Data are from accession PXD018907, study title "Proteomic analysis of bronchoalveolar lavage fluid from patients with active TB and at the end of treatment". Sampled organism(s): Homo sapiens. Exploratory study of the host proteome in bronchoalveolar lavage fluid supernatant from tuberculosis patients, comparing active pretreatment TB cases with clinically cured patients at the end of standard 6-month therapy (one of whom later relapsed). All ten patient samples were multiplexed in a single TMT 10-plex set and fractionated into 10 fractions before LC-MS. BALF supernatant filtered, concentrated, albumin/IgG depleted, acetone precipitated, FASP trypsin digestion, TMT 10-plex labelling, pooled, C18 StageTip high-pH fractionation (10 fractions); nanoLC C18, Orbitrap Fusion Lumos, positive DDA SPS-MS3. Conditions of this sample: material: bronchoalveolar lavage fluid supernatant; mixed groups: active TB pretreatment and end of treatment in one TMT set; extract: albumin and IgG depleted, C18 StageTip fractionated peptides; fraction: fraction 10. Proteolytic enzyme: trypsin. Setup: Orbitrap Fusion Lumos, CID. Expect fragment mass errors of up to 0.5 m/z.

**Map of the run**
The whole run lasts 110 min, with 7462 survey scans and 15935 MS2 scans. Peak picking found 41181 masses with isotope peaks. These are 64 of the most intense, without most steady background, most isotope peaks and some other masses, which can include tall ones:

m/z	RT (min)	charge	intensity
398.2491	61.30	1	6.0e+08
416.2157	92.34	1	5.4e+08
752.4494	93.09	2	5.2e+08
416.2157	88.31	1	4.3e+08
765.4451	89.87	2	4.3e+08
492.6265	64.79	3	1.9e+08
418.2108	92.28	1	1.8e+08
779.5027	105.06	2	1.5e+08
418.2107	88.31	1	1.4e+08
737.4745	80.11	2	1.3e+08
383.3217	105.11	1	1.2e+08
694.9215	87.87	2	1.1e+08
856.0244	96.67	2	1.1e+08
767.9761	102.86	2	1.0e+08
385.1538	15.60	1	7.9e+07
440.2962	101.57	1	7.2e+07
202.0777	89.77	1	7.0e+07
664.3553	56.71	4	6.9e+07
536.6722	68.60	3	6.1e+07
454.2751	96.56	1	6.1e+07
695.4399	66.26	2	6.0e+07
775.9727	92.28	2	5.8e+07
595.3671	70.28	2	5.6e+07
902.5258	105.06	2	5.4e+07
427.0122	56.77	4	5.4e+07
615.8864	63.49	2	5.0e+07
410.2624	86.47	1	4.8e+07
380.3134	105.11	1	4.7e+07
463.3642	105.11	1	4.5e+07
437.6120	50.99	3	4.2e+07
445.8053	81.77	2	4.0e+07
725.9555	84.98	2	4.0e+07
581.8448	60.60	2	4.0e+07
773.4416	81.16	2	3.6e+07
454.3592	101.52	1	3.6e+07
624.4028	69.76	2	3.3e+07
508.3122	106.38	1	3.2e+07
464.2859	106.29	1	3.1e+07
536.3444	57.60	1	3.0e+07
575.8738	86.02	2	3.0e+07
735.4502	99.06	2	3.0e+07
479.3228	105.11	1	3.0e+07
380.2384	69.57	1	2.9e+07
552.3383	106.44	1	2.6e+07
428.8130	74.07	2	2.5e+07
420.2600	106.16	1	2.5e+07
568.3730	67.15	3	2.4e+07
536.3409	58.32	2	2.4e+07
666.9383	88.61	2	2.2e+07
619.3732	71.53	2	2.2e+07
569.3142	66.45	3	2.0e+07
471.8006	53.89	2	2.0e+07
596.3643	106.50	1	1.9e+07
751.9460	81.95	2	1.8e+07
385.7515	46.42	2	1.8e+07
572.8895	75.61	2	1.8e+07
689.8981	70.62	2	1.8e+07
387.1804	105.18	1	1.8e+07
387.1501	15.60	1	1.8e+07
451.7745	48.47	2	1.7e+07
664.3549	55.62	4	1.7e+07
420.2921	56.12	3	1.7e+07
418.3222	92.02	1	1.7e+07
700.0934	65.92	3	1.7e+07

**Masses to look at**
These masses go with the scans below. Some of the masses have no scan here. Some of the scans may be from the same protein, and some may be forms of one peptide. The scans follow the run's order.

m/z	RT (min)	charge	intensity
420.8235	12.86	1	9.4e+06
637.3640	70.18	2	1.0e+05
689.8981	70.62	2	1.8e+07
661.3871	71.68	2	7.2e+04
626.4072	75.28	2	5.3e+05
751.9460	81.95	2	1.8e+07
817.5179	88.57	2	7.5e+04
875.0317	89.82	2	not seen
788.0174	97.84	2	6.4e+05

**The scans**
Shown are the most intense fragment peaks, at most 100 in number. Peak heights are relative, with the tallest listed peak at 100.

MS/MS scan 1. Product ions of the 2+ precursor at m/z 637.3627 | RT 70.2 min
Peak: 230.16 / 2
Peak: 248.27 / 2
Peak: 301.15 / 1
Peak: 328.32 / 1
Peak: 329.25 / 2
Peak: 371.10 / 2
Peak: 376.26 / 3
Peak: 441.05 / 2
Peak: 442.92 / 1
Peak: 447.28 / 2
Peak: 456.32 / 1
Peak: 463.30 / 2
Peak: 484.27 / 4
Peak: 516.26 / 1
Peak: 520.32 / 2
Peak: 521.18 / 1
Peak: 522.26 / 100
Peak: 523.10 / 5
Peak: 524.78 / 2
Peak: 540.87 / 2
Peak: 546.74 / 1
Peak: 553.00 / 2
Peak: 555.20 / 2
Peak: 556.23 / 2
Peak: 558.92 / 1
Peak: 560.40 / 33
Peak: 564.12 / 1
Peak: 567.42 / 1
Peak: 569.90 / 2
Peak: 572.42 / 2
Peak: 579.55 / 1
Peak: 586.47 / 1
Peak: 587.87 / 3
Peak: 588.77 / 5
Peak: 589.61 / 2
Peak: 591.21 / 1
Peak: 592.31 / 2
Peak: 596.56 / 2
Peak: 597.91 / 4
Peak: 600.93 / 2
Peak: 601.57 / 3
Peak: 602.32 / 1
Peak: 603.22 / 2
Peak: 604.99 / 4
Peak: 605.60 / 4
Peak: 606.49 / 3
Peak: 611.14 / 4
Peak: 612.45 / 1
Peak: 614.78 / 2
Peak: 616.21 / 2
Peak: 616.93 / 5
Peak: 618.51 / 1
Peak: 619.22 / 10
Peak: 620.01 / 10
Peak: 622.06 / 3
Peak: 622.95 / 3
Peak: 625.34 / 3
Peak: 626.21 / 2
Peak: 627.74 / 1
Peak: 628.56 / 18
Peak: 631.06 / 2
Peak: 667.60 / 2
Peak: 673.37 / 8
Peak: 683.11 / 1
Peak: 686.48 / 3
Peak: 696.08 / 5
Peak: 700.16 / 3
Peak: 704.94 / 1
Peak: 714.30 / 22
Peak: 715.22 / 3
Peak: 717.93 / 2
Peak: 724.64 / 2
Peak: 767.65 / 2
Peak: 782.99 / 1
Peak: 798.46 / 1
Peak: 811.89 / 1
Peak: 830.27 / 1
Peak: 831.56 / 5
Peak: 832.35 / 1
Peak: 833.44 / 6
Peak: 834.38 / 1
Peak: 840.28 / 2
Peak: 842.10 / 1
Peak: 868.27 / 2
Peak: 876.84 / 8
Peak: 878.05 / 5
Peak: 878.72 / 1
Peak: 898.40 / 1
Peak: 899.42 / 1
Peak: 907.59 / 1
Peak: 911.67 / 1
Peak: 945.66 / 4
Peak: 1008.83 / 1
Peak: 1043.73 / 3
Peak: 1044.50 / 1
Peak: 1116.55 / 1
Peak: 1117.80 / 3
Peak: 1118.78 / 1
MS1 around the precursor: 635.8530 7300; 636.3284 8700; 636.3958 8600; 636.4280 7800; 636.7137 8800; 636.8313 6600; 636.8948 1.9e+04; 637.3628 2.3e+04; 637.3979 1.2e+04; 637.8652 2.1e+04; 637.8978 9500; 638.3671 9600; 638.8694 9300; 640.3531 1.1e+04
Fragment assignments: 522.26 y7^2; 560.40 y3; 714.30 b6; 628.56 precursor-H2O^2; 673.37 y4; 833.44 y5; 587.87 y8^2; 715.22 b6 13C; 376.26 y1; 834.38 y5 13C
Call: VMPIC(cam)LPSK(tmt)
Reliability: 99%

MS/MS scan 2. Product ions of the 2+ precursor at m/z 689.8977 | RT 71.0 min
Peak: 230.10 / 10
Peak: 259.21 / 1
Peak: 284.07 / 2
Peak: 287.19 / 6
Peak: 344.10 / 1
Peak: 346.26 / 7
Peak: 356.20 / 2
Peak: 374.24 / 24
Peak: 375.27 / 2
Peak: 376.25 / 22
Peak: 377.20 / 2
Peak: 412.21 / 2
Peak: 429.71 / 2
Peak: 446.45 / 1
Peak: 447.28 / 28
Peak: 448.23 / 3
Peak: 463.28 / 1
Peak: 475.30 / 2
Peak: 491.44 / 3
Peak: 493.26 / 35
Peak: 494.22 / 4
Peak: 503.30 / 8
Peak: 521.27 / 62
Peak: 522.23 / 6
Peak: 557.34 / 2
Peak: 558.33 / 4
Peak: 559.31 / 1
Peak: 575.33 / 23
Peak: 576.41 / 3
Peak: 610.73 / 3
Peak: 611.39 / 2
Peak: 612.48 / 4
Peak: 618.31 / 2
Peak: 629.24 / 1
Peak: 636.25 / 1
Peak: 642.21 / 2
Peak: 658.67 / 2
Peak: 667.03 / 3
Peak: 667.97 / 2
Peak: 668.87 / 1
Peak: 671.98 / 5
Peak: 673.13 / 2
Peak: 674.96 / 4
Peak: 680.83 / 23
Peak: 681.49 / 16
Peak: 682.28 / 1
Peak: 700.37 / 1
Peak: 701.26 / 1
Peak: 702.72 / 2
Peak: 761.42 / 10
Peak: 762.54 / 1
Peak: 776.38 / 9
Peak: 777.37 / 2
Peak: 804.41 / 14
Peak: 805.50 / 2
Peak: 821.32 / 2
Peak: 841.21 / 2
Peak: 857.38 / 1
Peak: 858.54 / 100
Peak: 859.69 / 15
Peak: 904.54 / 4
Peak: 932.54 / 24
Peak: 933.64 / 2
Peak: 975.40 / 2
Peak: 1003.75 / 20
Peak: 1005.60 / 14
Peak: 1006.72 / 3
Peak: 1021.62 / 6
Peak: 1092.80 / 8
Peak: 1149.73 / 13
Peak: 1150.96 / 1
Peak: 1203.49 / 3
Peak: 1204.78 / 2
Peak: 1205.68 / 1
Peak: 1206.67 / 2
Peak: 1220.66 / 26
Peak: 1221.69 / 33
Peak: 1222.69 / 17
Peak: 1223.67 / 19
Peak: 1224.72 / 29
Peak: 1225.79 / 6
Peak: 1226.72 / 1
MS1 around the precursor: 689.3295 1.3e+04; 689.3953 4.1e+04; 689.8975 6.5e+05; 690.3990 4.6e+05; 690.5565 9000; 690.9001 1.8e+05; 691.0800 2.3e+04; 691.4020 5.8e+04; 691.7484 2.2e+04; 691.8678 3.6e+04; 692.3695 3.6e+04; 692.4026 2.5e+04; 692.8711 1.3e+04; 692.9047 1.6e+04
Fragment assignments: 858.54 y5; 521.27 b3; 493.26 a3; 447.28 y2; 374.24 b2; 932.54 b6; 680.83 precursor-H2O^2; 575.33 y3; 376.25 y1; 859.69 y5 13C; 804.41 b5; 1005.60 y6; 761.42 y4; 503.30 b3-H2O; 1092.80 y7; 346.26 a2; 522.23 b3 13C; 287.19 b1; 904.54 a6; 558.33 y3-NH3; 1006.72 y6 13C; 576.41 y3 13C; 448.23 y2 13C; 933.64 b6 13C; 557.34 y3-H2O; 429.71 y5^2; 618.31 b4; 377.20 y1 13C; 375.27 b2 13C; 805.50 b5 13C; 559.31 y3-NH3 13C; 762.54 y4 13C
Call: (tmt)-GSFPWQAK(tmt)
Reliability: 99%

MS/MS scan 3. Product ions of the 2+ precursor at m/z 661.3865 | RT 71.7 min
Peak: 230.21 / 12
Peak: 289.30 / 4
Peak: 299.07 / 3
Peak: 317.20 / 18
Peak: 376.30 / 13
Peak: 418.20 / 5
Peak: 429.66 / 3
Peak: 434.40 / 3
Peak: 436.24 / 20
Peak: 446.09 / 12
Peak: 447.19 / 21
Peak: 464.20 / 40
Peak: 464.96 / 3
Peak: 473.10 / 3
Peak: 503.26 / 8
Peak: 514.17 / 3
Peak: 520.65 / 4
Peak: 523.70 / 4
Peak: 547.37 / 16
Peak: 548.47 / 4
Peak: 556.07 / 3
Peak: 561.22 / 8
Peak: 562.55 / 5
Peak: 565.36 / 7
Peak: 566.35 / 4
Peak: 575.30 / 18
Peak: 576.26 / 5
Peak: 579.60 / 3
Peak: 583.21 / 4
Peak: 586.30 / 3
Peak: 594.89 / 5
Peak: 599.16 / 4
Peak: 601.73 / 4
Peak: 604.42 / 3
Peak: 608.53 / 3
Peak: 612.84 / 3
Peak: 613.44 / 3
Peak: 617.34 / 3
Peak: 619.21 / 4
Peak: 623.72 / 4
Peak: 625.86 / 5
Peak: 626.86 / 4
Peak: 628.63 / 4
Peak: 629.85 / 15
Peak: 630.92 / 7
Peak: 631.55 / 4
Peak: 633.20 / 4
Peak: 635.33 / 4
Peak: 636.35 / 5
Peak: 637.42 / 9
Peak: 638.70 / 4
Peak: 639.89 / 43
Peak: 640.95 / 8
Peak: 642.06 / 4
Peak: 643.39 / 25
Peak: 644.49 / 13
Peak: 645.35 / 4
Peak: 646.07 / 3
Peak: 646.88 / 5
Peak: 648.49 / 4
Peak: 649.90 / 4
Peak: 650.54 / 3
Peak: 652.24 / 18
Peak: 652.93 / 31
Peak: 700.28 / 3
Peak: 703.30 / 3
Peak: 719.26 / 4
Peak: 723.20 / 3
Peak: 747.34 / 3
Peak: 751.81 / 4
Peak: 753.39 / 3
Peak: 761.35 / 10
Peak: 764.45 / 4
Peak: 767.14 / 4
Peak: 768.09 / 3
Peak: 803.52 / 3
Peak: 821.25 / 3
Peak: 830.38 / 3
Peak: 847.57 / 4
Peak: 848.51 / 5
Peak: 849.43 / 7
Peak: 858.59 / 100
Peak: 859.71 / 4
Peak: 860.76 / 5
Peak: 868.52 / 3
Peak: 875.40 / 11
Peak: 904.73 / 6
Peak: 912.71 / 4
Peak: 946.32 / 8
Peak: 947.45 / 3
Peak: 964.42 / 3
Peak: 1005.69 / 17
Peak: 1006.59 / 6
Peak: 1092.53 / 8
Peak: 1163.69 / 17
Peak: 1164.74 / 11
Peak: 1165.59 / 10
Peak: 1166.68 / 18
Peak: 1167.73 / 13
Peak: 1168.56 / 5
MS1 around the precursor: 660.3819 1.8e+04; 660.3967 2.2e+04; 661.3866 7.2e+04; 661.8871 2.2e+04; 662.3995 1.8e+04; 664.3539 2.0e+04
Relative to scan 2, the neutral mass is about 57.02 Da lighter. Recurring here: scan 2's y1, y2, y3, y4, y5 and y6. Moved by the same mass: scan 2's b2 to 317.20 (b1 here), b3 to 464.20 (b2 here), b4 to 561.22 (b3 here), b5 to 747.34 (b4 here), b6 to 875.40 (b5 here).
Fragment assignments: 858.59 y5; 464.20 b2; 447.19 y2; 436.24 a2; 575.30 y3; 317.20 b1; 652.24 precursor-H2O^2; 1005.69 y6; 376.30 y1; 446.09 b2-H2O; 875.40 b5; 761.35 y4; 946.32 b6; 561.22 b3; 1006.59 y6 13C; 576.26 y3 13C; 859.71 y5 13C; 947.45 b6 13C; 747.34 b4
Call: (tmt)-SFPWQAK(tmt)
Reliability: 99%

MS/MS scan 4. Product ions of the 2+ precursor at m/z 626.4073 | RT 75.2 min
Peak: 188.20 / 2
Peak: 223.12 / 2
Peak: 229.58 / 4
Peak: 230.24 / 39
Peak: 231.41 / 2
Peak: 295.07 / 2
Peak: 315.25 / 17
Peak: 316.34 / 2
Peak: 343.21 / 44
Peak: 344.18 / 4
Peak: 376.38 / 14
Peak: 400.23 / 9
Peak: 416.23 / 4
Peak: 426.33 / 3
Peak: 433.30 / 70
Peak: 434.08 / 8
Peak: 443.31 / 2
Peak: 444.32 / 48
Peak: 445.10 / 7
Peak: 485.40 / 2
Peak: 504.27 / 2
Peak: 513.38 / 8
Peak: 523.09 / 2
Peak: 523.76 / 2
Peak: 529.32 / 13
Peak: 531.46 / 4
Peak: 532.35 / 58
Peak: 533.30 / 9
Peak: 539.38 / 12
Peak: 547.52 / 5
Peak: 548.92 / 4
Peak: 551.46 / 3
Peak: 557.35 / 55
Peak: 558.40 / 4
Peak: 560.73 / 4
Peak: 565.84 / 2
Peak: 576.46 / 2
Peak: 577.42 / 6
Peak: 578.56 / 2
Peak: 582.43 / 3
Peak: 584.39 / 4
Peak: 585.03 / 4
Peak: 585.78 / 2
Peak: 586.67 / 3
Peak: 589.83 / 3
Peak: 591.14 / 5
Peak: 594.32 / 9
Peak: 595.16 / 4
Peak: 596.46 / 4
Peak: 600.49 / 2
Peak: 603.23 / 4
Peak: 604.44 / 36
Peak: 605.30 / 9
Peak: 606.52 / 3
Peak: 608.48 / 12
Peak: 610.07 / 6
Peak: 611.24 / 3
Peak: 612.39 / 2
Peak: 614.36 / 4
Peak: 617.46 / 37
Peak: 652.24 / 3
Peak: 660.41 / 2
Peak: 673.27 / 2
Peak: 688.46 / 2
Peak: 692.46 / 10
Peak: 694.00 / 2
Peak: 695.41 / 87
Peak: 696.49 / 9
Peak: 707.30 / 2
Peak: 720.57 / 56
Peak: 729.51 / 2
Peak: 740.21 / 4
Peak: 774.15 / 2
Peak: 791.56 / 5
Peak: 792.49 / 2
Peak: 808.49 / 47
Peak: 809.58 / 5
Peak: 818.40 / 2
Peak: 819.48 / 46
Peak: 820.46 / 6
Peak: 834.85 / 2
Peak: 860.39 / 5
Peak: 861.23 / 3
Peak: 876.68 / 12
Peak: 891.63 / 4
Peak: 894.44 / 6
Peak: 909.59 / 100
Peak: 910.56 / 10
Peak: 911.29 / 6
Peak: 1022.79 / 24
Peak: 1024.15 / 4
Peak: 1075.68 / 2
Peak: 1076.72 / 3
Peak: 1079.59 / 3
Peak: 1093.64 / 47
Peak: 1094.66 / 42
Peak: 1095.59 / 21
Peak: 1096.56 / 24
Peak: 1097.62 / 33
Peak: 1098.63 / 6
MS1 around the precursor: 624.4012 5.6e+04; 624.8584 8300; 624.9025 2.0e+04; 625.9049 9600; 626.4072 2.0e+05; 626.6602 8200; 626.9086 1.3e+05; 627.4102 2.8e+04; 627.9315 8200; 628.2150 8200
Fragment assignments: 909.59 y6; 695.41 y4; 433.30 y2; 532.35 y3; 720.57 b4; 557.35 b3; 444.32 b2; 808.49 y5; 819.48 b5; 343.21 b1; 617.46 precursor-H2O^2; 315.25 a1; 376.38 y1; 529.32 a3; 539.38 b3-H2O; 876.68 b6; 692.46 a4; 910.56 y6 13C; 533.30 y3 13C; 696.49 y4 13C; 820.46 b5 13C; 809.58 y5 13C; 558.40 b3 13C; 891.63 y6-H2O; 426.33 b2-H2O
Call: (tmt)-LTLYVGK(tmt)
Reliability: 99%

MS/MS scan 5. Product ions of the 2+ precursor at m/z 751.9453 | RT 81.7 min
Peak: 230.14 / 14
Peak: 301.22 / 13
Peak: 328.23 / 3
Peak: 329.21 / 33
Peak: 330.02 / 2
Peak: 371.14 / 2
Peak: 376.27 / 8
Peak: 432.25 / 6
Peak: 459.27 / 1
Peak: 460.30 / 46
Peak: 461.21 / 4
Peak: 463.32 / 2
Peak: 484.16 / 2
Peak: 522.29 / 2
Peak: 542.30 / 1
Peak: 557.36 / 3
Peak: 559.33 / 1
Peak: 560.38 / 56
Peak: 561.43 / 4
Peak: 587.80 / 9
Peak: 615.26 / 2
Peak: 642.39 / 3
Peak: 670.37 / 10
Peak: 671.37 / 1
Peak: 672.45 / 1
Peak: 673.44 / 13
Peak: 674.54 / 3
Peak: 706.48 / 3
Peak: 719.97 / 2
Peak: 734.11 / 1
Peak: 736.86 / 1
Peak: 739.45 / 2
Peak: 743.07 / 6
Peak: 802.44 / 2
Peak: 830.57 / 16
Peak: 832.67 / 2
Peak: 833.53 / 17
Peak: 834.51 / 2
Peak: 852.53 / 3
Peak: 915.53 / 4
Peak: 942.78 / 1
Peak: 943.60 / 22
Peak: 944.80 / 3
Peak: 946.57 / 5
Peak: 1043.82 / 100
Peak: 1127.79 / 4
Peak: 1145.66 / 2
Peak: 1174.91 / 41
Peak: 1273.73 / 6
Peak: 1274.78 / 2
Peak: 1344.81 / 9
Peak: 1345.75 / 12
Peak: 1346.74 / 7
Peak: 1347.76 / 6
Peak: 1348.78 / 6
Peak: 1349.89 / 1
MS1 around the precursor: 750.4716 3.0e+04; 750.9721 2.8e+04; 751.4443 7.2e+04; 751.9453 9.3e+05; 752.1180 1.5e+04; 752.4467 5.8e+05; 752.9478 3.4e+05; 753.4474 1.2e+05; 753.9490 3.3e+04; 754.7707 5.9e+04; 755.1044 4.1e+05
Compared with scan 1, this peptide measures about 229.17 Da heavier. Shared peaks include that scan's y1, y3, y4, y5 and y8^2. Moved by the same mass: that scan's b6 to 943.60.
Fragment assignments: 1043.82 y7; 560.38 y3; 460.30 b2; 1174.91 y8; 329.21 b1; 943.60 b6; 833.53 y5; 830.57 b5; 673.44 y4; 301.22 a1; 670.37 b4; 587.80 y8^2; 376.27 y1; 743.07 precursor-H2O^2; 432.25 a2; 946.57 y6; 915.53 a6; 461.21 b2 13C; 561.43 y3 13C; 1127.79 b8; 642.39 a4; 674.54 y4 13C; 944.80 b6 13C; 328.23 y4-H2O^2; 557.36 b3; 802.44 a5; 463.32 y2; 834.51 y5 13C; 671.37 b4 13C
Call: (tmt)-VMPIC(cam)LPSK(tmt)
Reliability: 99%

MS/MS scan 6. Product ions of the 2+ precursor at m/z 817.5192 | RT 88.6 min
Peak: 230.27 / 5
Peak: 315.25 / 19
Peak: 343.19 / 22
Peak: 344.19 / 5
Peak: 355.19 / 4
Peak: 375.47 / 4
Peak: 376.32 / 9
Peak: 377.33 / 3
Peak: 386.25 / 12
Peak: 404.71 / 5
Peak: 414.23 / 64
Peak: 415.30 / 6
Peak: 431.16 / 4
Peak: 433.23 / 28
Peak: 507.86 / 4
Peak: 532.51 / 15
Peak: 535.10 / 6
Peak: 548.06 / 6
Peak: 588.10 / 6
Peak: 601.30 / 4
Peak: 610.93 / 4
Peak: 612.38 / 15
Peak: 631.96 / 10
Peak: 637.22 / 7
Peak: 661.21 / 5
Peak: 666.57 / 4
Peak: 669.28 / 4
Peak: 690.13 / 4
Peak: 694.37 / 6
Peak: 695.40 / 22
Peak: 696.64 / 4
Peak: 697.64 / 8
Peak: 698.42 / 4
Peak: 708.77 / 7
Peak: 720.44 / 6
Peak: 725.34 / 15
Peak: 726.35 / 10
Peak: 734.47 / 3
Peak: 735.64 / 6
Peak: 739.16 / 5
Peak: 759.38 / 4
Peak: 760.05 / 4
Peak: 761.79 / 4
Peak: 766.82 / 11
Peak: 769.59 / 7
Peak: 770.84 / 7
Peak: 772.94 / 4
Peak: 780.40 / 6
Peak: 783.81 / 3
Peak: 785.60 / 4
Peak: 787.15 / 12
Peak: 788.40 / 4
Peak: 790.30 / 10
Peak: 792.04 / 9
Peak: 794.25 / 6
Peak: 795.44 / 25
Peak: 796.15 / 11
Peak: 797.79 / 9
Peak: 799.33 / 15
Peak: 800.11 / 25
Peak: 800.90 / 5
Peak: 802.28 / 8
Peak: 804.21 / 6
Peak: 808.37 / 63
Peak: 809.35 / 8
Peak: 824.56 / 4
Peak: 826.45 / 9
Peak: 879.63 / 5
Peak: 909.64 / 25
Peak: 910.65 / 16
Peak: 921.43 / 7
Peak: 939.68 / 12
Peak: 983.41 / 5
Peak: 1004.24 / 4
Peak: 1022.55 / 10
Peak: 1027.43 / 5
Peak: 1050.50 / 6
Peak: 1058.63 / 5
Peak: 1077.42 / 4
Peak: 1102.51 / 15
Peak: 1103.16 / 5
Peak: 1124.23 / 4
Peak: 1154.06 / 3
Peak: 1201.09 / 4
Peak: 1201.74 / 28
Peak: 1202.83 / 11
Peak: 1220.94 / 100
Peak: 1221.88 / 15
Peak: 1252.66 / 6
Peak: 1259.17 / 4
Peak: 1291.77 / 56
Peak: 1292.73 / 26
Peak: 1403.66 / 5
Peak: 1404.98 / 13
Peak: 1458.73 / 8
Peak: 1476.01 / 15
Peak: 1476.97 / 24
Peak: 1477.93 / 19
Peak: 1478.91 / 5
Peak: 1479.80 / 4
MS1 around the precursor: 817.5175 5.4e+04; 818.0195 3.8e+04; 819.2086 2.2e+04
Relative to scan 4, the neutral mass is about 382.22 Da heavier. The peaks in common include that scan's b1, y1, y2, y3, y4 and y6. Shifted by that mass: that scan's b2 to 826.45 (b6 here), b3 to 939.68 (b7 here), b4 to 1102.51 (b8 here), b5 to 1201.74 (b9 here).
Fragment assignments: 1220.94 y9; 414.23 b2; 1291.77 y10; 433.23 y2; 1201.74 b9; 1292.73 y10 13C; 909.64 y6; 695.40 y4; 343.19 b1; 315.25 a1; 910.65 y6 13C; 612.38 b4; 1221.88 y9 13C; 532.51 y3; 725.34 b5; 1102.51 b8; 386.25 a2; 939.68 b7; 1202.83 b9 13C; 1022.55 y7; 376.32 y1; 826.45 b6; 404.71 y5^2; 610.93 y9^2; 377.33 y1 13C
Call: (tmt)-IAPTLTLYVGK(tmt)
Reliability: 99%

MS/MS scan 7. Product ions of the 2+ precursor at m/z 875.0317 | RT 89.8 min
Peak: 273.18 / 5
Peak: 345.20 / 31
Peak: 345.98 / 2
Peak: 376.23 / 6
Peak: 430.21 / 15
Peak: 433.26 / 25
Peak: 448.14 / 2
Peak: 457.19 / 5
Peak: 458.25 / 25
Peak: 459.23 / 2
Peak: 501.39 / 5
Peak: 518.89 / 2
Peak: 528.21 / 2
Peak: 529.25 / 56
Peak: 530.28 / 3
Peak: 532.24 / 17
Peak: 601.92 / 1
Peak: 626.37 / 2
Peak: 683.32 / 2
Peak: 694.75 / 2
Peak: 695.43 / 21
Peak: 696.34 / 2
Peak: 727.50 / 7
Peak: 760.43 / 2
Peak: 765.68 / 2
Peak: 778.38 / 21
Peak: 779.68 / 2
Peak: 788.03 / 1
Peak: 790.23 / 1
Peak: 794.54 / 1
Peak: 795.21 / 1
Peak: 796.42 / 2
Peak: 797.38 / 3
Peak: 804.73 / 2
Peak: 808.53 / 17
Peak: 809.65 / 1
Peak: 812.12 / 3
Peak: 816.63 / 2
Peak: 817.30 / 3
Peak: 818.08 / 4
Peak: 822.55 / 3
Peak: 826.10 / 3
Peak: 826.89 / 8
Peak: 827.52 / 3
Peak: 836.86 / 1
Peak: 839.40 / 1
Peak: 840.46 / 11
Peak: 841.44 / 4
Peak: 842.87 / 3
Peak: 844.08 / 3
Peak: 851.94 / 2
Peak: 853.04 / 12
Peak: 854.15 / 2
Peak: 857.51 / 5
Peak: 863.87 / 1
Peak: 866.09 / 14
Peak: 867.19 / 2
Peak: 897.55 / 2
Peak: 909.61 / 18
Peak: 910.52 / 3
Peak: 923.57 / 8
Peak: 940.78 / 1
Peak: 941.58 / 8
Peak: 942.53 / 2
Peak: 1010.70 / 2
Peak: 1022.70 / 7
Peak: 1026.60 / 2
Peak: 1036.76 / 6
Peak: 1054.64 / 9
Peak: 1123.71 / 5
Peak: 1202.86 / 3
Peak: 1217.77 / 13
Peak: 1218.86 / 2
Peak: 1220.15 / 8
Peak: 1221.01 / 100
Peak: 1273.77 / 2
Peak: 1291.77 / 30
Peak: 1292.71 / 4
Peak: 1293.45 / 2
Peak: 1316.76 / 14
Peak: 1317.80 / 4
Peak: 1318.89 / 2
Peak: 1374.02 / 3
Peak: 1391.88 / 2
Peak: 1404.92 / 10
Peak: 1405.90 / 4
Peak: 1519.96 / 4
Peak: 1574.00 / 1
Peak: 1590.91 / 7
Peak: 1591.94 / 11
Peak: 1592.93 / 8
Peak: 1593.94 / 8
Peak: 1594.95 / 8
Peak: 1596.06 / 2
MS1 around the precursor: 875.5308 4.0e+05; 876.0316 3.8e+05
Against scan 6, this peptide measures about 115.03 Da heavier. Shared peaks include that scan's y1, y2, y3, y4, y6, y7 and y10. Shifted by that mass: that scan's b1 to 458.25 (b2 here), b2 to 529.25 (b3 here), b4 to 727.50 (b5 here), b5 to 840.46 (b6 here), b6 to 941.58 (b7 here).
Fragment assignments: 529.25 b3; 345.20 b1; 1291.77 y10; 458.25 b2; 433.26 y2; 695.43 y4; 909.61 y6; 532.24 y3; 808.53 y5; 430.21 a2; 1316.76 b10; 866.09 precursor-H2O^2; 1217.77 b9; 840.46 b6; 1404.92 y11; 1054.64 b8; 941.58 b7; 923.57 b7-H2O; 727.50 b5; 1022.70 y7; 1036.76 b8-H2O; 376.23 y1; 1123.71 y8; 501.39 a3; 1317.80 b10 13C; 1292.71 y10 13C; 1405.90 y11 13C; 841.44 b6 13C; 530.28 b3 13C; 910.52 y6 13C; 822.55 b6-H2O; 1202.86 y9-H2O; 626.37 b4; 459.23 b2 13C; 696.34 y4 13C; 942.53 b7 13C; 1218.86 b9 13C; 809.65 y5 13C
Call: (tmt)-DIAPTLTLYVGK(tmt)
Reliability: 99%

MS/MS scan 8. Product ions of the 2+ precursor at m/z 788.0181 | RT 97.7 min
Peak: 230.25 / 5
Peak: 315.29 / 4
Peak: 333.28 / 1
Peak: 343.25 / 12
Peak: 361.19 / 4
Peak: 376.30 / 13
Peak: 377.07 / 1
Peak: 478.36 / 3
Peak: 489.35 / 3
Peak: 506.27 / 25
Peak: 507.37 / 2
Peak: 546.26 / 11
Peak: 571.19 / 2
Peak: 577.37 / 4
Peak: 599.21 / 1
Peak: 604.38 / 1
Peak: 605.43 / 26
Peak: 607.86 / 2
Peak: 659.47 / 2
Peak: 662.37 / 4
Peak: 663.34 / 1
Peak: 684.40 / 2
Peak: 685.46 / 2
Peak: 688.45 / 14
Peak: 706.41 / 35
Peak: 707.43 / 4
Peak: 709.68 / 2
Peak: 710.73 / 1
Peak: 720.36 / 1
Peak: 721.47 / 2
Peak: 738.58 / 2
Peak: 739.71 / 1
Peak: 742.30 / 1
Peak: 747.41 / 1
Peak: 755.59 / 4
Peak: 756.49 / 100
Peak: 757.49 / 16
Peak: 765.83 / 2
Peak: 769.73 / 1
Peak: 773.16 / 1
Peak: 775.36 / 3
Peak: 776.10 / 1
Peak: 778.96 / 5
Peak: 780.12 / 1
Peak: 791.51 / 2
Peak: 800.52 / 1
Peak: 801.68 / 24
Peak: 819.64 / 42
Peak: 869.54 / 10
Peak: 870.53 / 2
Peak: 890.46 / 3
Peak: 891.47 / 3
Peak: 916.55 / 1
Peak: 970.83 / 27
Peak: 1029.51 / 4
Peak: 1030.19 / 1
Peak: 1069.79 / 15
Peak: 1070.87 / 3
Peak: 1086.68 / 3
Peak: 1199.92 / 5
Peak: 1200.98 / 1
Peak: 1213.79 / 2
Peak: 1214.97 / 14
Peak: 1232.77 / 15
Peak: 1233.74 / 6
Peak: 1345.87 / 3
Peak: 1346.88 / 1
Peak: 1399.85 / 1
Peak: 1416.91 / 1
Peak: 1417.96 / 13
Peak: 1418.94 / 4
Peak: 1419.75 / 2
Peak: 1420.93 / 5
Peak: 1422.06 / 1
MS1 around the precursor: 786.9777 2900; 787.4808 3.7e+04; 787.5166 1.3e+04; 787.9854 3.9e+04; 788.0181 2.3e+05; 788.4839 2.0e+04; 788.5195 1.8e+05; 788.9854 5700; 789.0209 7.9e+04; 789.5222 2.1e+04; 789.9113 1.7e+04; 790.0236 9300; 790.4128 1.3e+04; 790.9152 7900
Fragment assignments: 756.49 y5; 819.64 b5; 706.41 b4; 970.83 y7; 605.43 b3; 506.27 b2; 757.49 y5 13C; 1232.77 y9; 1069.79 y8; 688.45 b4-H2O; 376.30 y1; 343.25 b1; 546.26 y3; 869.54 y6; 1233.74 y9 13C; 1199.92 b9; 778.96 precursor-H2O^2; 315.29 a1; 707.43 b4 13C; 577.37 a3; 1029.51 b7; 489.35 y2; 478.36 a2; 1070.87 y8 13C; 1086.68 b8; 738.58 y5-H2O; 791.51 a5; 659.47 y4; 870.53 y6 13C; 507.37 b2 13C; 1200.98 b9 13C; 739.71 y5-H2O 13C; 916.55 b6
Call: (tmt)-LYVTIPLGIK(tmt)
Reliability: 99%

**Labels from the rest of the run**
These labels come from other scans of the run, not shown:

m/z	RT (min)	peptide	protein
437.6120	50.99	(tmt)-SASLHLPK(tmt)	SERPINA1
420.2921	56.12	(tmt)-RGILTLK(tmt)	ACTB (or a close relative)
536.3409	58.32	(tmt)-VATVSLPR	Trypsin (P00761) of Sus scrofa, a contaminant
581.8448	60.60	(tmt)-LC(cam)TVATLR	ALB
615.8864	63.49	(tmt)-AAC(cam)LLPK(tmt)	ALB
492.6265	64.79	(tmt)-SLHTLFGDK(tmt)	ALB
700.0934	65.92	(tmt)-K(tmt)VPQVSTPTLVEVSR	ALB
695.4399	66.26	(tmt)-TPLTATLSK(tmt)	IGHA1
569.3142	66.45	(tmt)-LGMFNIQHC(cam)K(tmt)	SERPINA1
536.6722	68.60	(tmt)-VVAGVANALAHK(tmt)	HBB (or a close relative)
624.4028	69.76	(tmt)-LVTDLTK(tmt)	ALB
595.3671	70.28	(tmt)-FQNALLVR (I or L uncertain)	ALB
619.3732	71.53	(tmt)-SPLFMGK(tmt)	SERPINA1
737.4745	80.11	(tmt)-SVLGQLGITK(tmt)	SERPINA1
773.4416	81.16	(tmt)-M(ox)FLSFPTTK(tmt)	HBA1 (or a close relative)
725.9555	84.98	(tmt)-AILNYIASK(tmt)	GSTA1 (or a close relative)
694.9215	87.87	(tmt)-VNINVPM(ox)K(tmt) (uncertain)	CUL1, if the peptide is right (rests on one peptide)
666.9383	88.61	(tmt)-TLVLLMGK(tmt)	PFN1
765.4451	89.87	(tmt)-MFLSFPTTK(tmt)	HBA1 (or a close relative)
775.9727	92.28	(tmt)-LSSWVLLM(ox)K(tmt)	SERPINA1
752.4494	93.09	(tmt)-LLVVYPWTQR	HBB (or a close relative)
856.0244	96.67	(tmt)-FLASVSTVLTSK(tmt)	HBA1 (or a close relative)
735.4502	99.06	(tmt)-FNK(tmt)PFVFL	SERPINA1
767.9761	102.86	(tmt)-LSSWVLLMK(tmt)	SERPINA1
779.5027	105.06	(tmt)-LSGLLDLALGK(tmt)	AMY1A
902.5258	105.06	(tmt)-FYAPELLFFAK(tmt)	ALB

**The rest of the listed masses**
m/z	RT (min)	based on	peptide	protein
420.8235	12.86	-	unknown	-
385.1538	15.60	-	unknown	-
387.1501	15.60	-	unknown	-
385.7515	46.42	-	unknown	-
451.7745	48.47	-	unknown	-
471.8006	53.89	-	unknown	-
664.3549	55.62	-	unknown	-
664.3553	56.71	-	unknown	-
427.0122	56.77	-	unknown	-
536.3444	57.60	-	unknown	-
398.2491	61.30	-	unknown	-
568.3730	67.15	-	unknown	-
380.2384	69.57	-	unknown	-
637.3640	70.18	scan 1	VMPIC(cam)LPSK(tmt)	HP (or a close relative)
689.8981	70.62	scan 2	(tmt)-GSFPWQAK(tmt)	HP (or a close relative)
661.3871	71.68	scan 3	(tmt)-SFPWQAK(tmt)	HP (or a close relative)
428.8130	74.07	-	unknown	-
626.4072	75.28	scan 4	(tmt)-LTLYVGK(tmt)	HP (or a close relative)
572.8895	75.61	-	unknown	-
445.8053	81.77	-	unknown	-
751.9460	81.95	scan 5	(tmt)-VMPIC(cam)LPSK(tmt)	HP (or a close relative)
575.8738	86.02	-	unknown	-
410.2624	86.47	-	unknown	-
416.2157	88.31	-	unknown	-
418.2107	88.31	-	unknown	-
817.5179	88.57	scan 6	(tmt)-IAPTLTLYVGK(tmt)	HP (or a close relative)
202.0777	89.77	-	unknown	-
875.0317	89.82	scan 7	(tmt)-DIAPTLTLYVGK(tmt)	HP (or a close relative)
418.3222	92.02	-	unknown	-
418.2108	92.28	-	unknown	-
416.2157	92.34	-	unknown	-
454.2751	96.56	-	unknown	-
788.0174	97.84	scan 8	(tmt)-LYVTIPLGIK(tmt)	BPIFA1
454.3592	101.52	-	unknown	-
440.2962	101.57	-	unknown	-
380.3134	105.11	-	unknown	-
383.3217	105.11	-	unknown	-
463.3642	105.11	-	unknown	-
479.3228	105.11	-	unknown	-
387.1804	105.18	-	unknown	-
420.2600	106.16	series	probably a PEG-type polymer or detergent, one of a series with steps of C2H4O	-
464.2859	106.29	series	probably a PEG-type polymer or detergent, one of a series with steps of C2H4O	-
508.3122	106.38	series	probably a PEG-type polymer or detergent, one of a series with steps of C2H4O	-
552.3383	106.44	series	probably a PEG-type polymer or detergent, one of a series with steps of C2H4O	-
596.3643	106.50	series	probably a PEG-type polymer or detergent, one of a series with steps of C2H4O	-

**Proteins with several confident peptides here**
- Scans 1, 2, 3, 4, 5, 6 and 7: 6 peptides of Haptoglobin (HP, P00738). These scans cover residues 171-178, 216-227 and 262-270 of its 406 residues. Each could also come from a close relative.